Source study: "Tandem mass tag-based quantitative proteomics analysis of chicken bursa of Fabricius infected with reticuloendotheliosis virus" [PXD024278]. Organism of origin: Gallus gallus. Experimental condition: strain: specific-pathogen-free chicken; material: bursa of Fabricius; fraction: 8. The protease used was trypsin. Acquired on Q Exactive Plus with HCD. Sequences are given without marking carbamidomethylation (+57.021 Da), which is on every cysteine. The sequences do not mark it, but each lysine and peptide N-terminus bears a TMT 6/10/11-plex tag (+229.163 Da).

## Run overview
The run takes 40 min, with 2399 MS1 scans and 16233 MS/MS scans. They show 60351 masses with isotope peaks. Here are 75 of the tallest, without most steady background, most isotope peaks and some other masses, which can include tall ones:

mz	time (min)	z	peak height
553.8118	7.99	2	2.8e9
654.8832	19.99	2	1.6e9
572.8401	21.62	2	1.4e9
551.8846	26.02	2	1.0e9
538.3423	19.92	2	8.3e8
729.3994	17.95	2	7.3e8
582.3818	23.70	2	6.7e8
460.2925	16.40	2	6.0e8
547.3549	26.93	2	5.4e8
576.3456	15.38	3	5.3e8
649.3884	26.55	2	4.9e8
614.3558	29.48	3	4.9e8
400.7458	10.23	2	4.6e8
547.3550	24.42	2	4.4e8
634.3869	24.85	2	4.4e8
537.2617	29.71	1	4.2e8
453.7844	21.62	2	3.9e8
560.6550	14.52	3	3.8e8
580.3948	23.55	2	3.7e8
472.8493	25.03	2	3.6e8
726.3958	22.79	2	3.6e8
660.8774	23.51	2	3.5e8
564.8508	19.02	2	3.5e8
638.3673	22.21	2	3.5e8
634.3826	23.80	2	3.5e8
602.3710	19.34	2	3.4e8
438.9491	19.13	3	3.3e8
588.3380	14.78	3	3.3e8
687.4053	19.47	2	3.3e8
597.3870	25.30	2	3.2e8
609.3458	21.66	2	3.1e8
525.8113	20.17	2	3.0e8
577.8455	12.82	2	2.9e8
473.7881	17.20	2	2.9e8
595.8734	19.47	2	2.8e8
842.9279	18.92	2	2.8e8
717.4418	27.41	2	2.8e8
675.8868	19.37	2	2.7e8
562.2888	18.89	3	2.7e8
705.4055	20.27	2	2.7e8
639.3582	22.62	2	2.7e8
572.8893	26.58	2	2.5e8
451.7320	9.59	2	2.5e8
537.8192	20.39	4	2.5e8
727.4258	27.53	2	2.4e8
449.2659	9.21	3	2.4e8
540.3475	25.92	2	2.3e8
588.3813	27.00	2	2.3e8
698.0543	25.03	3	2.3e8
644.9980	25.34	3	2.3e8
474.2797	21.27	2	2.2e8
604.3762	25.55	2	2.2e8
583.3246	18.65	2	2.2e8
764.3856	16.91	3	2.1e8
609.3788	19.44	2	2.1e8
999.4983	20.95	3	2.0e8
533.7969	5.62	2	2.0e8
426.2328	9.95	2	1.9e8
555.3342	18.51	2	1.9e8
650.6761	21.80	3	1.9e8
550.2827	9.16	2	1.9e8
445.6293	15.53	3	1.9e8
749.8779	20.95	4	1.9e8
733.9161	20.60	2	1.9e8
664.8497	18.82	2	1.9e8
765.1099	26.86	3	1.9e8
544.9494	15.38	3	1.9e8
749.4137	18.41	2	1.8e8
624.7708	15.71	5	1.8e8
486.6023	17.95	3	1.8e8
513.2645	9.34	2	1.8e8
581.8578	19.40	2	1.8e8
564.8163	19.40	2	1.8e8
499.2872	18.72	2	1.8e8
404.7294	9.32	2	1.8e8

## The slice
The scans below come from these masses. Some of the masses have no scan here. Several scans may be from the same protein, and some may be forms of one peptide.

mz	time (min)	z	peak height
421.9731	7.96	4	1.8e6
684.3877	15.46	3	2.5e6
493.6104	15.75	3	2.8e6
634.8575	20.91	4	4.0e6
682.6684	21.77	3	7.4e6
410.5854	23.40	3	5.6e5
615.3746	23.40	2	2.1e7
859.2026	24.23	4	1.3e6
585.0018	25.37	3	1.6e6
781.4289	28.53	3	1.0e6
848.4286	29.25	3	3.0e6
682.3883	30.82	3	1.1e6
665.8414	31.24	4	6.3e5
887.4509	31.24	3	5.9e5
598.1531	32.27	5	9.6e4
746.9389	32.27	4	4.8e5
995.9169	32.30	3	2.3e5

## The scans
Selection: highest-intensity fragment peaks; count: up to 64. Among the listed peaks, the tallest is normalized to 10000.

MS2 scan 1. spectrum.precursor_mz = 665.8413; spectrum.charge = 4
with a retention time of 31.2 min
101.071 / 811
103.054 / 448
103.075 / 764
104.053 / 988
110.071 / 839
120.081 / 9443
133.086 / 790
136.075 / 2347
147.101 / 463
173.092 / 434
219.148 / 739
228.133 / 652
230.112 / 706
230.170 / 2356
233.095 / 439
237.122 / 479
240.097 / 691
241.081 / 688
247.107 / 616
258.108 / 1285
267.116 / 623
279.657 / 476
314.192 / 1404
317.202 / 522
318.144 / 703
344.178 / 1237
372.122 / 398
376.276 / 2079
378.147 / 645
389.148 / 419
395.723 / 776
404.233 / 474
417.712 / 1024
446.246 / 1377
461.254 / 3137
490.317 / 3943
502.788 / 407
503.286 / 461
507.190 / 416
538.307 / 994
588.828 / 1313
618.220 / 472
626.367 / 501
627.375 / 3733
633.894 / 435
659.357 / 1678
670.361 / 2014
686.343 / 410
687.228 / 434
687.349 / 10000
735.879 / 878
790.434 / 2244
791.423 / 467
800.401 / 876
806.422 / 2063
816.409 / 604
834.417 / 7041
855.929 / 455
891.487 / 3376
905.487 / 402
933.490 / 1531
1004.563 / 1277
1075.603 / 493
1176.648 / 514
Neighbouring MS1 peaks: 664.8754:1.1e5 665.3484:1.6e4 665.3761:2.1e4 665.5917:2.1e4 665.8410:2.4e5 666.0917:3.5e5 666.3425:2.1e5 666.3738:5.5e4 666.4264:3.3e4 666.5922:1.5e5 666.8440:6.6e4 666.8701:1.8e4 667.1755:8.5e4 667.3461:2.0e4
Explained peaks:
101.071	imm(Q)
104.053	imm(M)
110.071	imm(H)
120.081	imm(F)
136.075	imm(Y)
173.092	int TA
228.133	int VQ
230.112	int QE-CO
230.170	whole tag
240.097	int QE-H2O
258.108	int QE
314.192	y3++
317.202	b1+
376.276	y1+
389.148	int QEM
395.723	y4++
404.233	b2+
446.246	y5++
461.254	b3+
490.317	y2+
502.788	y6++
503.286	y6++ isotope
538.307	y7++
588.828	y8++
627.375	y3+
659.357	a5+
670.361	y9++
687.349	b5+
735.879	y10++
790.434	y4+
800.401	y11++
806.422	a6+
816.409	b6-H2O+
834.417	b6+
891.487	y5+
905.487	a7+
933.490	b7+
1004.563	y6+
1075.603	y7+
1176.648	y8+
Possible sequences:
  SSGPEFVQEMYTAITYHNK [0.99]

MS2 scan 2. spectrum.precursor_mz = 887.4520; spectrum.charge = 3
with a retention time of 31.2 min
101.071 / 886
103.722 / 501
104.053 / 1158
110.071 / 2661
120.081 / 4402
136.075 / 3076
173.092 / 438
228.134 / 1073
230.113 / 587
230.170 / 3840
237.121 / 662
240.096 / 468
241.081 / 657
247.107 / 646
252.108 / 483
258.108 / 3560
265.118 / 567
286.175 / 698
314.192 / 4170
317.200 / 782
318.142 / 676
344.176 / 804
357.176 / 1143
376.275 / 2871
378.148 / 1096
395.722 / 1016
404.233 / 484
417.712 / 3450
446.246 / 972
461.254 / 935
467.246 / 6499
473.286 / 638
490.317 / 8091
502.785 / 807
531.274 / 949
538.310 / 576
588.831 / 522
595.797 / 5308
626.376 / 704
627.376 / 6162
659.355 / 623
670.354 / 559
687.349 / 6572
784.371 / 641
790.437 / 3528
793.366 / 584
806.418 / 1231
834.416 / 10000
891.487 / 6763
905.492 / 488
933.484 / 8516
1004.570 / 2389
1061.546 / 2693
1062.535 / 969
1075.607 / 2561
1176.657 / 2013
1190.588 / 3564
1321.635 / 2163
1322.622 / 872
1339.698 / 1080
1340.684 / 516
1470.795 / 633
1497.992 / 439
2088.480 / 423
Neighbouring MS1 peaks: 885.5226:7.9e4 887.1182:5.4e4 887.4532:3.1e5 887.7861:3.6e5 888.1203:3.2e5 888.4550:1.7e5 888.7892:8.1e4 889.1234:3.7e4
Same neutral mass as scan 1, at another charge and at about the same time. Shared peaks include scan 1's y5+, y5++, y6+, y6++, y7+, y7++, y8+ and y8++.
Explained peaks:
101.071	imm(Q)
104.053	imm(M)
110.071	imm(H)
120.081	imm(F)
136.075	imm(Y)
173.092	int TA
228.134	int VQ
230.113	int QE-CO
230.170	whole tag
237.121	int YT-CO
240.096	int QE-H2O
247.107	int YT-H2O
252.108	int HN
258.108	int QE
265.118	int YT
286.175	int TAI
314.192	y3++
317.200	b1+
357.176	int VQE
376.275	y1+
395.722	y4++
404.233	b2+
446.246	y5++
461.254	b3+
473.286	y2-NH3+
490.317	y2+
502.785	y6++
538.310	y7++
588.831	y8++
627.376	y3+
659.355	a5+
687.349	b5+
790.437	y4+
806.418	a6+
834.416	b6+
891.487	y5+
905.492	a7+
933.484	b7+
1004.570	y6+
1061.546	b8+
1075.607	y7+
1176.657	y8+
1190.588	b9+
1321.635	b10+
Possible sequences:
  SSGPEFVQEMYTAITYHNK [0.99]

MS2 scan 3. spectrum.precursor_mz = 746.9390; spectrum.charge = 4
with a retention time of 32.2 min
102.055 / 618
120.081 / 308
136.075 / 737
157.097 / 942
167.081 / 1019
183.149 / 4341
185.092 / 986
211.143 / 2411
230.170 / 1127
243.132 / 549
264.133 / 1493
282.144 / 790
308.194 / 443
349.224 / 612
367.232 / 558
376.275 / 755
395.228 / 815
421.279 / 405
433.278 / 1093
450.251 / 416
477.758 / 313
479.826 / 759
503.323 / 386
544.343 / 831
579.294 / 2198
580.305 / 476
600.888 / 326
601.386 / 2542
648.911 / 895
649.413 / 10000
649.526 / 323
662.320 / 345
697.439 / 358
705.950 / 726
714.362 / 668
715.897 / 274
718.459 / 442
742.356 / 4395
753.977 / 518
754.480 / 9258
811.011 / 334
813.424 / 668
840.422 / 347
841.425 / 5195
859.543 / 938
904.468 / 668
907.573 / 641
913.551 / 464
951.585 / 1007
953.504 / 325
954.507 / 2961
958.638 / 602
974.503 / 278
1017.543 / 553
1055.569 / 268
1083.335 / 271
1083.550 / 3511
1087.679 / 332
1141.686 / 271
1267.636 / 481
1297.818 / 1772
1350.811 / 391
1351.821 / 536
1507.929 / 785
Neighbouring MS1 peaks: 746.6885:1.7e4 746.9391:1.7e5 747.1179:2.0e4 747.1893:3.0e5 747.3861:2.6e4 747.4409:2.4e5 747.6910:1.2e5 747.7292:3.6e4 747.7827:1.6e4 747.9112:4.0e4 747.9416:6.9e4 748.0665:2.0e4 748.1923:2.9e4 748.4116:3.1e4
Explained peaks:
102.055	imm(E)
136.075	imm(Y)
157.097	int PS-CO
167.081	int PS-H2O
183.149	int PI-CO
185.092	int PS
211.143	int PI
230.170	whole tag
243.132	int LE
264.133	int PSP-H2O
282.144	int PSP
308.194	int PIP
376.275	y1+
395.228	int PSPI
421.279	int PIPL
433.278	y7+++
450.251	b2+
479.826	y4++
503.323	y9+++
544.343	y5++
579.294	b3+
600.888	y6++
601.386	y3+
649.413	y7++
697.439	y8-NH3++
705.950	y8++
714.362	a4+
742.356	b4+
754.480	y9++
811.011	y10++
813.424	a5+
841.425	b5+
859.543	y11++
907.573	int PLPLEK
951.585	y13++
954.507	b6+
958.638	y4+
1083.550	b7+
1087.679	y5+
1267.636	b9+
1297.818	y7+
Possible sequences:
  GYEYVLEPSPIPLPLEKPQK [0.99]

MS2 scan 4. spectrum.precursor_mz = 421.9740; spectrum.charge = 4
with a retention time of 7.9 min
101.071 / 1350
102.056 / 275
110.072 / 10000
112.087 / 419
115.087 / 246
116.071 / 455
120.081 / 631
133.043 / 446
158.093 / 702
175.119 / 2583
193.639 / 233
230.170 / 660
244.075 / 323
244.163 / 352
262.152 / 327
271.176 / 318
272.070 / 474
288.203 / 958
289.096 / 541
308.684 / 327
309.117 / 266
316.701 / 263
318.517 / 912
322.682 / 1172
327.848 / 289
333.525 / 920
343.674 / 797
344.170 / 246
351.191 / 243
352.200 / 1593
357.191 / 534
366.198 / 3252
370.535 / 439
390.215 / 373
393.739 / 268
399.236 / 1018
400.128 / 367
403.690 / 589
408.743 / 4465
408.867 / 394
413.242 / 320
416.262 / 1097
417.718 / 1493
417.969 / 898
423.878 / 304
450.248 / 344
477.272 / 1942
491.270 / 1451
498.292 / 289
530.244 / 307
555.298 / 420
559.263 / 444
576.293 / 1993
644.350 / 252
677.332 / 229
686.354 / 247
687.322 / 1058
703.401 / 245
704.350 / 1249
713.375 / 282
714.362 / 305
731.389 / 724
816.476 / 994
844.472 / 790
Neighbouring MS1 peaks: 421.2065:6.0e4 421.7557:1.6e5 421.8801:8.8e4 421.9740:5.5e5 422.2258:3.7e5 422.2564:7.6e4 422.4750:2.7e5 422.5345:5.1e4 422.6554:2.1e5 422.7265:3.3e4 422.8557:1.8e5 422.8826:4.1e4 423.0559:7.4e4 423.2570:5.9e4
Explained peaks:
101.071	imm(Q)
102.056	imm(E)
110.072	imm(H)
112.087	imm(R-NH3)
133.043	imm(C(cam))
158.093	y1-NH3+
175.119	y1+
193.639	b1++
230.170	whole tag
271.176	y2-NH3+
288.203	y2+
289.096	int QC
322.682	b3++
327.848	b6+++
357.191	b4-H2O++
366.198	b4++
370.535	b7+++
399.236	y3-NH3+
416.262	y3+
417.718	precursor-NH3++++
417.969	precursor-NH3++++ isotope
423.878	b8+++
491.270	b6++
498.292	b2-NH3+
555.298	b7++
559.263	y4-NH3+
576.293	y4+
644.350	b3+
687.322	y5-NH3+
704.350	y5+
713.375	b4-H2O+
714.362	b4-NH3+
731.389	b4+
816.476	a5+
844.472	b5+
Possible sequences:
  REESIHQCQLR [0.99]

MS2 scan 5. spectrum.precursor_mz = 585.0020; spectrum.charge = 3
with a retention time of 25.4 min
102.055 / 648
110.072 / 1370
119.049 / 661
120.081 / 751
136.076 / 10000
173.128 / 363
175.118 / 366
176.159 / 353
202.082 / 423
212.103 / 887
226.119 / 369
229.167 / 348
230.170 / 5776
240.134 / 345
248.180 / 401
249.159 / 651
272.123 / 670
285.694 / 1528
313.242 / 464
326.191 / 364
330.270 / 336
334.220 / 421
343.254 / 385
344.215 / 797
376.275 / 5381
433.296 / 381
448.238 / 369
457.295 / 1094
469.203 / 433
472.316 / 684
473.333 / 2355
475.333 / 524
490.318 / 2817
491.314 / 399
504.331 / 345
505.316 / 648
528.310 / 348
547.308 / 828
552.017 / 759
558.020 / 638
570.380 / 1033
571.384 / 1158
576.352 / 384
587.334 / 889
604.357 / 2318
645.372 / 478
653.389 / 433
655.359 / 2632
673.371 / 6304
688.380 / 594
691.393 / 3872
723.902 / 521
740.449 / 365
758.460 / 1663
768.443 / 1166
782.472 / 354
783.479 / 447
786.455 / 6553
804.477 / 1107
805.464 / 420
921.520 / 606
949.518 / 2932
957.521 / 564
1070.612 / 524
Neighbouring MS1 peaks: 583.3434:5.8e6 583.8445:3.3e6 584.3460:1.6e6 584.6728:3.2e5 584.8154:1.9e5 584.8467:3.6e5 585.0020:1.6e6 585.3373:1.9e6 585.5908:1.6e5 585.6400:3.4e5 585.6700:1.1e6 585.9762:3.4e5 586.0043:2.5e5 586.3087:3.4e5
Explained peaks:
102.055	imm(E)
136.076	imm(Y)
202.082	int SN
230.170	whole tag
344.215	b1+
376.275	y1+
457.295	b2+
490.318	y2+
587.334	y3-NH3+
604.357	y3+
645.372	a4+
655.359	b4-H2O+
673.371	b4+
691.393	y4+
758.460	a5+
768.443	b5-H2O+
786.455	b5+
804.477	y5+
921.520	a6+
949.518	b6+
Possible sequences:
  NLESLYLSNNK [0.99]

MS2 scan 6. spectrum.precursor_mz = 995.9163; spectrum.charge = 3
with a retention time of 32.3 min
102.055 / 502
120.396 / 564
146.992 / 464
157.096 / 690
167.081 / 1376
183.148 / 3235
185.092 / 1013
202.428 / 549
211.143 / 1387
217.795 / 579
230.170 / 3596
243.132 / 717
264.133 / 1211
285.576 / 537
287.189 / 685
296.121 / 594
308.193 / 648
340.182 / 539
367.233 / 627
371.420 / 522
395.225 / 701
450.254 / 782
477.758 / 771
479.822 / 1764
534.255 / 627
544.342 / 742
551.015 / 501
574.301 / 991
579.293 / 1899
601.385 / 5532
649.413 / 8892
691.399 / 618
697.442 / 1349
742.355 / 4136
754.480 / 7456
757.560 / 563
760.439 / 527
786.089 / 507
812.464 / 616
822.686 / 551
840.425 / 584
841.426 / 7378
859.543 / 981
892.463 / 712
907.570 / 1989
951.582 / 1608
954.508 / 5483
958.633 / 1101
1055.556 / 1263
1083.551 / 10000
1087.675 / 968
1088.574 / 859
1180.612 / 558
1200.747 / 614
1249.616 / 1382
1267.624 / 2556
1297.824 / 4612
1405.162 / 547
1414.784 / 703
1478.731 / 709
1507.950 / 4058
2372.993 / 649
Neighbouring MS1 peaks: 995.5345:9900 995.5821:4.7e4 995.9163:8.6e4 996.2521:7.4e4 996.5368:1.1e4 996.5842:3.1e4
Explained peaks:
102.055	imm(E)
157.096	int PS-CO
167.081	int PS-H2O
183.148	int PI-CO
185.092	int PS
211.143	int PI
230.170	whole tag
243.132	int LE
287.189	b1+
308.193	int PIP
340.182	int LEP
395.225	int PSPI
450.254	b2+
479.822	y4++
544.342	y5++
579.293	b3+
601.385	y3+
649.413	y7++
697.442	y8-NH3++
742.355	b4+
754.480	y9++
841.426	b5+
859.543	y11++
907.570	int PLPLEK
951.582	y13++
954.508	b6+
958.633	y4+
1055.556	a7+
1083.551	b7+
1087.675	y5+
1180.612	b8+
1200.747	y6+
1249.616	b9-H2O+
1267.624	b9+
1297.824	y7+
1507.950	y9+
Possible sequences:
  GYEYVLEPSPIPLPLEKPQK at M+1 [0.99]

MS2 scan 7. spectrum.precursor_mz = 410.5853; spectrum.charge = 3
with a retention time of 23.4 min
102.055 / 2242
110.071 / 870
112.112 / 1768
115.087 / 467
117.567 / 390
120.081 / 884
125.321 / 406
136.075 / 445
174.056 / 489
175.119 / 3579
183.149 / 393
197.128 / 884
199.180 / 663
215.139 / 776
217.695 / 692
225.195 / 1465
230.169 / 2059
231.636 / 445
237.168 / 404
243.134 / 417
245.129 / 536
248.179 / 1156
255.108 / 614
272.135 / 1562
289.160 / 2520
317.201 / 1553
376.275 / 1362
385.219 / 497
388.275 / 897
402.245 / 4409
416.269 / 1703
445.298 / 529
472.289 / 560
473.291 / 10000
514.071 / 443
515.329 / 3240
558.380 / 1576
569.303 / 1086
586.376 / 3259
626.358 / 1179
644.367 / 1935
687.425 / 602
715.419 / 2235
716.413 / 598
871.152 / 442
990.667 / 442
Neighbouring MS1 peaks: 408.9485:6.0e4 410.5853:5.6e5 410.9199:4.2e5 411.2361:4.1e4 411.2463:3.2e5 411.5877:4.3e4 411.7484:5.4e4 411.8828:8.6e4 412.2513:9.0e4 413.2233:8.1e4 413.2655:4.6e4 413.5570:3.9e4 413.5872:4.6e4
Explained peaks:
102.055	imm(E)
175.119	y1+
215.139	int LE-CO
230.169	whole tag
243.134	int LE
272.135	y2-NH3+
289.160	y2+
317.201	b1+
385.219	y3-NH3+
388.275	a2+
402.245	y3+
416.269	b2+
445.298	a3+
473.291	b3+
515.329	y4+
558.380	a4+
586.376	b4+
626.358	y5-H2O+
644.367	y5+
687.425	a5+
715.419	b5+
Possible sequences:
  SVGLEIINR [0.99]

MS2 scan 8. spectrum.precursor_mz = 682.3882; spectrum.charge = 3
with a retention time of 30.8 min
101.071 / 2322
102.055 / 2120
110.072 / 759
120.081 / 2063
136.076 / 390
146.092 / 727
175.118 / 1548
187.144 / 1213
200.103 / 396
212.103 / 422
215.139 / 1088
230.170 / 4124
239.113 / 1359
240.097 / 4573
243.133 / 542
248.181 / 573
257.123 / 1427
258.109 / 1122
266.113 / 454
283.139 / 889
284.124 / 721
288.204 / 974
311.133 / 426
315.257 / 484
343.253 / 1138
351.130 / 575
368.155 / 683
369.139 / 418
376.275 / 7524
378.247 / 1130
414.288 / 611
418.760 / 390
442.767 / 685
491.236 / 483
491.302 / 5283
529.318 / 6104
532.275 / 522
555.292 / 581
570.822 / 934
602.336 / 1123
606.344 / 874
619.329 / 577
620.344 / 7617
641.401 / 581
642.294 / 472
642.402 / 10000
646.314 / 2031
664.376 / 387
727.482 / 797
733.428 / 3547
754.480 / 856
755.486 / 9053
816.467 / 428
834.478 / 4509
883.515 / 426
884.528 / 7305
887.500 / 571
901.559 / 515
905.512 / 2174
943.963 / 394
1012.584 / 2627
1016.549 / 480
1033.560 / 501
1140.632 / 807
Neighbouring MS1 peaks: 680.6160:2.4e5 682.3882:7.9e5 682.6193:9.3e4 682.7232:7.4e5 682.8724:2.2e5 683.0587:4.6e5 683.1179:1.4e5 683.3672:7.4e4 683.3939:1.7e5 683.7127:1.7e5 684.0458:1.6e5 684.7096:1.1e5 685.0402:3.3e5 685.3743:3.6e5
Explained peaks:
101.071	imm(Q)
102.055	imm(E)
187.144	int TL-CO
200.103	int QA
215.139	int TL
230.170	whole tag
240.097	int EQ-H2O
243.133	int LE
257.123	int QQ
258.109	int EQ
315.257	a1+
343.253	b1+
376.275	y1+
414.288	b2+
491.302	y2+
529.318	b3+
602.336	y3-H2O+
620.344	y3+
642.402	b4+
733.428	y4+
755.486	b5+
816.467	y5-H2O+
834.478	y5+
884.528	b6+
887.500	y6-H2O+
905.512	y6+
1012.584	b7+
1016.549	y7-NH3+
Possible sequences:
  IADLLEQQATLEDK [0.99]

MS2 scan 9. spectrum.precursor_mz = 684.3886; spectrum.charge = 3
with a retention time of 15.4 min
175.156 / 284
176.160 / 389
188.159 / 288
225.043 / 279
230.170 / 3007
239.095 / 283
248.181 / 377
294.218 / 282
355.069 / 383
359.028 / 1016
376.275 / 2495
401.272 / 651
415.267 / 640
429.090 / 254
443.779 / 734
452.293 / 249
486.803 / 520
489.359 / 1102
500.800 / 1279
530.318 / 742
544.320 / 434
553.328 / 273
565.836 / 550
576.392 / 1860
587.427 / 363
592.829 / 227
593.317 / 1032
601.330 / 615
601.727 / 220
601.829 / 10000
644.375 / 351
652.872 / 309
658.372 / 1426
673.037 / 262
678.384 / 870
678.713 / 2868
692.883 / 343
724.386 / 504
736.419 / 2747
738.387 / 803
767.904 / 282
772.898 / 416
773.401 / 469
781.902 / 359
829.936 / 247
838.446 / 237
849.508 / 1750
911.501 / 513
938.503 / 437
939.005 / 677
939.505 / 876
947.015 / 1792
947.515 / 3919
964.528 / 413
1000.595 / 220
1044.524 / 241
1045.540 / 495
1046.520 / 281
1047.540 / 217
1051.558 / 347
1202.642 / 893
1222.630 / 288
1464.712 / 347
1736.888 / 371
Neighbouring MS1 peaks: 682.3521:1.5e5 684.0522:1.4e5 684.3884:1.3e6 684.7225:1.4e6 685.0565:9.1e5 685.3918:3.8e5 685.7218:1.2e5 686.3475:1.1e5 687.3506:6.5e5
Explained peaks:
230.170	whole tag
294.218	b1++
376.275	y1+
415.267	b3++
443.779	b4++
489.359	y2+
500.800	b5++
544.320	b6++
576.392	y3+
587.427	b1+
592.829	b7-H2O++
593.317	b7-NH3++
601.829	b7++
658.372	b8++
678.384	precursor-H2O+++
678.713	precursor-NH3+++
736.419	y4+
738.387	b9++
772.898	b10-H2O++
773.401	b10-H2O++ isotope
781.902	b10++
829.936	b11-NH3++
838.446	b11++
849.508	y5+
947.515	y6-NH3+
964.528	y6+
1000.595	b5+
1051.558	y7+
1202.642	b7+
1222.630	y9+
Possible sequences:
  KNQGNSDICSLK [0.99]

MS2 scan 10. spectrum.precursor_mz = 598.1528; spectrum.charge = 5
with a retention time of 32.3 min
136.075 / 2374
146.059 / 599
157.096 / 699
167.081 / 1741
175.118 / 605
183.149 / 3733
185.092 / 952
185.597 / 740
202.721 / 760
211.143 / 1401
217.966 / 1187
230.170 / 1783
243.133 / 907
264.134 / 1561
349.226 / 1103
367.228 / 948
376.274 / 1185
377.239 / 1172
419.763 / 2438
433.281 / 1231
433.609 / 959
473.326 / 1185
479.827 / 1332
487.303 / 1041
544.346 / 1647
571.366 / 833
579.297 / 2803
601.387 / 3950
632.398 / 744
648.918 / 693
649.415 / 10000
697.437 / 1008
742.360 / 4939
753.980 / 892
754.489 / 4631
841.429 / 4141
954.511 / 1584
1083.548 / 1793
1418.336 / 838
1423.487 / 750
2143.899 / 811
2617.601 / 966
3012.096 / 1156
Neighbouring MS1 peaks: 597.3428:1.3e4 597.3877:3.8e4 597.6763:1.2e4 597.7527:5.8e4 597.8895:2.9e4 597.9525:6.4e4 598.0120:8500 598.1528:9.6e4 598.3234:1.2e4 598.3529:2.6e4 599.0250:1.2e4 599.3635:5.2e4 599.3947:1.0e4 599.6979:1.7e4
Explained peaks:
136.075	imm(Y)
157.096	int PS-CO
167.081	int PS-H2O
183.149	int PI-CO
185.092	int PS
211.143	int PI
230.170	whole tag
243.133	int LE
376.274	y1+
433.281	y7+++
479.827	y4++
487.303	y2-NH3+
544.346	y5++
579.297	b3+
601.387	y3+
649.415	y7++
697.437	y8-NH3++
742.360	b4+
754.489	y9++
841.429	b5+
954.511	b6+
1083.548	b7+
Possible sequences:
  GYEYVLEPSPIPLPLEKPQK at M+2 [0.99]

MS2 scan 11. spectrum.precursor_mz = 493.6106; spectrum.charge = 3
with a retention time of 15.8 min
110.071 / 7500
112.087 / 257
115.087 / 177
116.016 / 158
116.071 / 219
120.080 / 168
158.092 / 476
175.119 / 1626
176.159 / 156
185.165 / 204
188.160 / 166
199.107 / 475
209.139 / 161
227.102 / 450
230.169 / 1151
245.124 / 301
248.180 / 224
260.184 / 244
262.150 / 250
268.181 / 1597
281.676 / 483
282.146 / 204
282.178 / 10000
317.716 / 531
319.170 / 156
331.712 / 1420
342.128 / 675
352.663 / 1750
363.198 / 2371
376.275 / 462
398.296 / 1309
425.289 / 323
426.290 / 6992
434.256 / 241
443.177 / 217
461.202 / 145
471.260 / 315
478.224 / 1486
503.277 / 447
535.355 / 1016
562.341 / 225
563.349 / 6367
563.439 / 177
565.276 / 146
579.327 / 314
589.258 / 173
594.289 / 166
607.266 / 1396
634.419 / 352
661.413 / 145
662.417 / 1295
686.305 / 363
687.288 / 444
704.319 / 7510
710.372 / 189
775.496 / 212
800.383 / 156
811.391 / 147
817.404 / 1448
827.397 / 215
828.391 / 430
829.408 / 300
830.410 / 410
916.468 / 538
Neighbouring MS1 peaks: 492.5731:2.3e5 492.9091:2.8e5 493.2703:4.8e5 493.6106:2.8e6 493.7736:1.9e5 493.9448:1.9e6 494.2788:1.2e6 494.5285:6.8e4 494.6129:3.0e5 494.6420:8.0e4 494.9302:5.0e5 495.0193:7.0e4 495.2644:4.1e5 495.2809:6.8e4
Explained peaks:
110.071	imm(H)
112.087	imm(R-NH3)
158.092	y1-NH3+
175.119	y1+
199.107	int PE-CO
227.102	int PE
230.169	whole tag
245.124	y2-NH3+
262.150	y2+
282.178	b3++
331.712	b4++
342.128	int PED
352.663	y6++
363.198	y3+
398.296	a2+
426.290	b2+
443.177	int PEDT
461.202	y4-NH3+
478.224	y4+
535.355	a3+
563.349	b3+
589.258	y5-H2O+
607.266	y5+
634.419	a4+
662.417	b4+
686.305	y6-H2O+
687.288	y6-NH3+
704.319	y6+
775.496	b5+
800.383	y7-NH3+
817.404	y7+
916.468	y8+
Possible sequences:
  PVHVLPEDTSR [0.99]

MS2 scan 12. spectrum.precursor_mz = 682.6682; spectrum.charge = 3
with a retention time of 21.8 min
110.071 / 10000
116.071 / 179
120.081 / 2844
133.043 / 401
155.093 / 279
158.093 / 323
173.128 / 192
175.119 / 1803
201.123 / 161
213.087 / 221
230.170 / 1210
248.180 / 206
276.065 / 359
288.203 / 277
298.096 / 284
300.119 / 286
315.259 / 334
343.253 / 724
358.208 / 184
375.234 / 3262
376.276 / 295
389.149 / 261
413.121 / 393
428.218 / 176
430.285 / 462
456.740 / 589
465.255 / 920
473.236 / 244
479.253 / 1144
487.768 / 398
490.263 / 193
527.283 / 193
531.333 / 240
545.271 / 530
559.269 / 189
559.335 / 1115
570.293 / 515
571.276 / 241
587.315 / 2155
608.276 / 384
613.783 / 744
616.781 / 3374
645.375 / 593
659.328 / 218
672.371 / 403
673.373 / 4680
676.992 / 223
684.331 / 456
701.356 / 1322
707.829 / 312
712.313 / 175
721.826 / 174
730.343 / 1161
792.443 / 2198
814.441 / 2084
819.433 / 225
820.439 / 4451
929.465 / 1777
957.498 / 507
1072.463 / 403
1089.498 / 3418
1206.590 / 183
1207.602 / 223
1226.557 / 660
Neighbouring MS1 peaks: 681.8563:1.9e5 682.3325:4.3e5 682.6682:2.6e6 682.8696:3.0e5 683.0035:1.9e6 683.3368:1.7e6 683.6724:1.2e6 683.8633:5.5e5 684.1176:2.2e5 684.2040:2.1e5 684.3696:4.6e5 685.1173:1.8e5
Explained peaks:
110.071	imm(H)
120.081	imm(F)
133.043	imm(C(cam))
158.093	y1-NH3+
173.128	int SL-CO
175.119	y1+
201.123	int SL
213.087	int PD
230.170	whole tag
276.065	int CD
288.203	y2+
298.096	int HC
300.119	int PDS
315.259	a1+
343.253	b1+
358.208	y3-NH3+
375.234	y3+
389.149	int CDL
413.121	int HCD
430.285	b2+
473.236	y4-NH3+
479.253	b6++
490.263	y4+
531.333	a3+
559.269	b7++
570.293	y5-NH3+
587.315	y5+
613.783	y10++
616.781	b8++
645.375	a4+
673.373	b4+
676.992	precursor-NH3+++
684.331	y6-NH3+
701.356	y6+
721.826	b10-NH3++
730.343	b10++
792.443	a5+
814.441	y7+
820.439	b5+
929.465	y8+
957.498	b6+
1072.463	y9-NH3+
1089.498	y9+
1226.557	y10+
Possible sequences:
  ISENFHCDLNPDSLR [0.99]

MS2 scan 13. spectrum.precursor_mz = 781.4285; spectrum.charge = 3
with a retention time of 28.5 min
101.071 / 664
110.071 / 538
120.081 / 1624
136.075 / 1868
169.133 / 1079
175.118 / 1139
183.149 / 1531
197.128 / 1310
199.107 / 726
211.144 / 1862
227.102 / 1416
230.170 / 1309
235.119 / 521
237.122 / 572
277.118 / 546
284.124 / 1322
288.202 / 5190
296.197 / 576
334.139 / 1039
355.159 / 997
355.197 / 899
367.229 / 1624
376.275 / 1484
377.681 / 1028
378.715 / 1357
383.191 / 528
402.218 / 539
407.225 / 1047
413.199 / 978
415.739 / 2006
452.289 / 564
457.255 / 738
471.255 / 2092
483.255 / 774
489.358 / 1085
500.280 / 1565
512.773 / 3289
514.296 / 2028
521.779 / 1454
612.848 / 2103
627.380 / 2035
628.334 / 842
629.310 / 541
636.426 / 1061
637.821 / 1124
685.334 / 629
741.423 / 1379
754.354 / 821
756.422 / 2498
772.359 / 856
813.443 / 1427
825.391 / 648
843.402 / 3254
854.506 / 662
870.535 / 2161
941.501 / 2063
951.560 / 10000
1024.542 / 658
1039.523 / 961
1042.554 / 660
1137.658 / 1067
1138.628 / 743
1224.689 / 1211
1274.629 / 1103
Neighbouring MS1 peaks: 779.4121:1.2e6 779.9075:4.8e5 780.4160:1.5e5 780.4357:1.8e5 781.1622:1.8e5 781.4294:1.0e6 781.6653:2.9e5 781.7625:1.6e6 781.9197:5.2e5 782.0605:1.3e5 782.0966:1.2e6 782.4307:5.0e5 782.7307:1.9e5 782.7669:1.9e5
Explained peaks:
101.071	imm(Q)
110.071	imm(H)
120.081	imm(F)
136.075	imm(Y)
169.133	int VP-CO
175.118	y1+
183.149	int PL-CO
197.128	int VP
211.144	int PL
230.170	whole tag
288.202	y2+
367.229	b1+
378.715	b4++
407.225	b5++
452.289	int PLIQ
471.255	b6++
483.255	y4-NH3+
500.280	y4+
512.773	b7-H2O++
514.296	b2+
521.779	b7++
627.380	b3+
628.334	y5+
637.821	b9-H2O++
741.423	y6+
756.422	b4+
813.443	b5+
854.506	y7+
941.501	b6+
951.560	y8+
1024.542	b7-H2O+
1042.554	b7+
1137.658	y10+
1274.629	b9-H2O+
Possible sequences:
  HFLEGQTYSVPLIQPDLR [0.99]

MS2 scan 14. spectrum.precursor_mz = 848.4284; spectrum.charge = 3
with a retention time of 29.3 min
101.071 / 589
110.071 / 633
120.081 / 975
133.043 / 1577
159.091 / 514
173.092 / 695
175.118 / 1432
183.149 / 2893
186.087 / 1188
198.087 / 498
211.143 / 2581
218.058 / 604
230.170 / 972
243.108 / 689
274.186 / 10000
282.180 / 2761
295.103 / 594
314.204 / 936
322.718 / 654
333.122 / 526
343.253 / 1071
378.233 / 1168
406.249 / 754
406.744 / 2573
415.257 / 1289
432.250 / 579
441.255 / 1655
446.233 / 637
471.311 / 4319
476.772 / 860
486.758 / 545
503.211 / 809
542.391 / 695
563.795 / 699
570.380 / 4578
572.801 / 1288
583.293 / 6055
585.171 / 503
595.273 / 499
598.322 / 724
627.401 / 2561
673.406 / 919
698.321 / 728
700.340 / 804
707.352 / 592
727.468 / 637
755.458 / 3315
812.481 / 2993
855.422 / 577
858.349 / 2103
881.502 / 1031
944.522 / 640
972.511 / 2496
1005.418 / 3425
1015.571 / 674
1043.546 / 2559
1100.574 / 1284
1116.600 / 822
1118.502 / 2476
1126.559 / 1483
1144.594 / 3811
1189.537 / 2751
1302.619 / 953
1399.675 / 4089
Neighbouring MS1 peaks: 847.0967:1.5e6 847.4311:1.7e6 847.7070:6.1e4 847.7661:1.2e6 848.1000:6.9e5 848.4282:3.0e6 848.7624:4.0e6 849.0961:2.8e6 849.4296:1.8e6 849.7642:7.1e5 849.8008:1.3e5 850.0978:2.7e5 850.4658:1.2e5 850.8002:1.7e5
Explained peaks:
101.071	imm(Q)
110.071	imm(H)
120.081	imm(F)
133.043	imm(C(cam))
173.092	int AT
175.118	y1+
183.149	int PL-CO
186.087	int GQ
211.143	int PL
218.058	int GC
230.170	whole tag
243.108	int GQG
274.186	y2+
282.180	int PLA
333.122	int CAT
343.253	b1+
446.233	y4+
471.311	b2+
503.211	y8++
570.380	b3+
583.293	y5+
595.273	y10++
627.401	b4+
698.321	y6+
700.340	y12++
727.468	a5+
755.458	b5+
812.481	b6+
858.349	y7+
944.522	a7+
972.511	b7+
1005.418	y8+
1043.546	b8+
1116.600	a9+
1118.502	y9+
1144.594	b9+
1189.537	y10+
1302.619	y11+
1399.675	y12+
Possible sequences:
  LQVGQGCATPLALFCDHGDVR [0.99]

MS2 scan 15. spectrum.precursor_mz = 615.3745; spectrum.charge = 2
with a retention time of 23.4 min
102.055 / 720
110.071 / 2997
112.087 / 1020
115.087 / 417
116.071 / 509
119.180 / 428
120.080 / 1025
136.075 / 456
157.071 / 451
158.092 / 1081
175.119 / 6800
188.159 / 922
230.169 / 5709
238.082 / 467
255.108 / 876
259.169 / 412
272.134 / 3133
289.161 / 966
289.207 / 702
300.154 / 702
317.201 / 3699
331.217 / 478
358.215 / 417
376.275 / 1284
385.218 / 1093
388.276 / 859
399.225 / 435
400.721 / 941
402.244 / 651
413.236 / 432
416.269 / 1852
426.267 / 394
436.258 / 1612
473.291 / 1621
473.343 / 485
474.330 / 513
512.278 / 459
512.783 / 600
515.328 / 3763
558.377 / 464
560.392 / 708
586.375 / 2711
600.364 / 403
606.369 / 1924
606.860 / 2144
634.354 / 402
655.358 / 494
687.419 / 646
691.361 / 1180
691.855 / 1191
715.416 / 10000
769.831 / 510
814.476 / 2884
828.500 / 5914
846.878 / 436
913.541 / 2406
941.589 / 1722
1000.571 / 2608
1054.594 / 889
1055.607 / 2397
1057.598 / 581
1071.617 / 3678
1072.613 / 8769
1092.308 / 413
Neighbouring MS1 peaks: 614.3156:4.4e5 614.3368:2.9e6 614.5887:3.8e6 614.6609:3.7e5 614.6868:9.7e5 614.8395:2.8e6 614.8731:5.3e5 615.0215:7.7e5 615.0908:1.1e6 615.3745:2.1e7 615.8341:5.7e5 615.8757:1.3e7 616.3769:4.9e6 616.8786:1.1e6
Same neutral mass as scan 7, in a different charge state and at about the same time. Recurring here: that scan's b2+, b3+, b4+, b5+, y1+, y2+, y3+ and y4+.
Explained peaks:
102.055	imm(E)
112.087	imm(R-NH3)
158.092	y1-NH3+
175.119	y1+
230.169	whole tag
272.134	y2-NH3+
289.161	y2+
289.207	a1+
300.154	int GLE
317.201	b1+
385.218	y3-NH3+
388.276	a2+
399.225	y7-NH3++
402.244	y3+
413.236	int GLEI
416.269	b2+
473.291	b3+
515.328	y4+
558.377	a4+
586.375	b4+
606.369	precursor-H2O++
606.860	precursor-NH3++
687.419	a5+
715.416	b5+
814.476	y7+
828.500	b6+
913.541	y8+
941.589	b7+
Possible sequences:
  SVGLEIINR [0.99]

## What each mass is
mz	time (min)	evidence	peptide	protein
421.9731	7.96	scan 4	REESIHQCQLR	ODF2
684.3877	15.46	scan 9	KNQGNSDICSLK	DOCK8
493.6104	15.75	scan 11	PVHVLPEDTSR	DOCK8
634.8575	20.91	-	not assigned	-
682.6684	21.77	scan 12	ISENFHCDLNPDSLR	DOCK8
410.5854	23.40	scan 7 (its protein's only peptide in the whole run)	SVGLEIINR	Uncharacterized protein (A0A8V0XN83) (rests on one peptide)
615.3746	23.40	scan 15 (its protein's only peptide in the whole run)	SVGLEIINR	Uncharacterized protein (A0A8V0XN83) (rests on one peptide)
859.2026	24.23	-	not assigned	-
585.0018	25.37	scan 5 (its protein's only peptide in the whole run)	NLESLYLSNNK	LRRC8D (rests on one peptide)
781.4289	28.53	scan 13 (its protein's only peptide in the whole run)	HFLEGQTYSVPLIQPDLR	WASHC1 (rests on one peptide)
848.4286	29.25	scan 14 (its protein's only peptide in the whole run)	LQVGQGCATPLALFCDHGDVR	PRORSD1P (rests on one peptide)
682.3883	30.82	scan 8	IADLLEQQATLEDK	ODF2
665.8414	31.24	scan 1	SSGPEFVQEMYTAITYHNK	DOCK8
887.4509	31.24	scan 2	SSGPEFVQEMYTAITYHNK	DOCK8
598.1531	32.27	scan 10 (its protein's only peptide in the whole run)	GYEYVLEPSPIPLPLEKPQK at M+2	RCC1-like G exchanging factor-like protein (Q5ZJ98) (rests on one peptide)
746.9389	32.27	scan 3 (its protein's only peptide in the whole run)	GYEYVLEPSPIPLPLEKPQK	RCC1-like G exchanging factor-like protein (Q5ZJ98) (rests on one peptide)
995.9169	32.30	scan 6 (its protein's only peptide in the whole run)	GYEYVLEPSPIPLPLEKPQK at M+1	RCC1-like G exchanging factor-like protein (Q5ZJ98) (rests on one peptide)

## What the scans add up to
- Scans 1, 2, 9, 11 and 12: 4 peptides of Dedicator of cytokinesis 8 (DOCK8, A0A8V0Y442). These scans cover residues 135-146, 181-191, 299-313 and 606-624 of its 2104 residues.
- Scans 4 and 8: 2 peptides of Outer dense fiber protein 2 (ODF2, Q5ZKK5). These scans cover residues 467-480 and 688-698 of its 822 residues.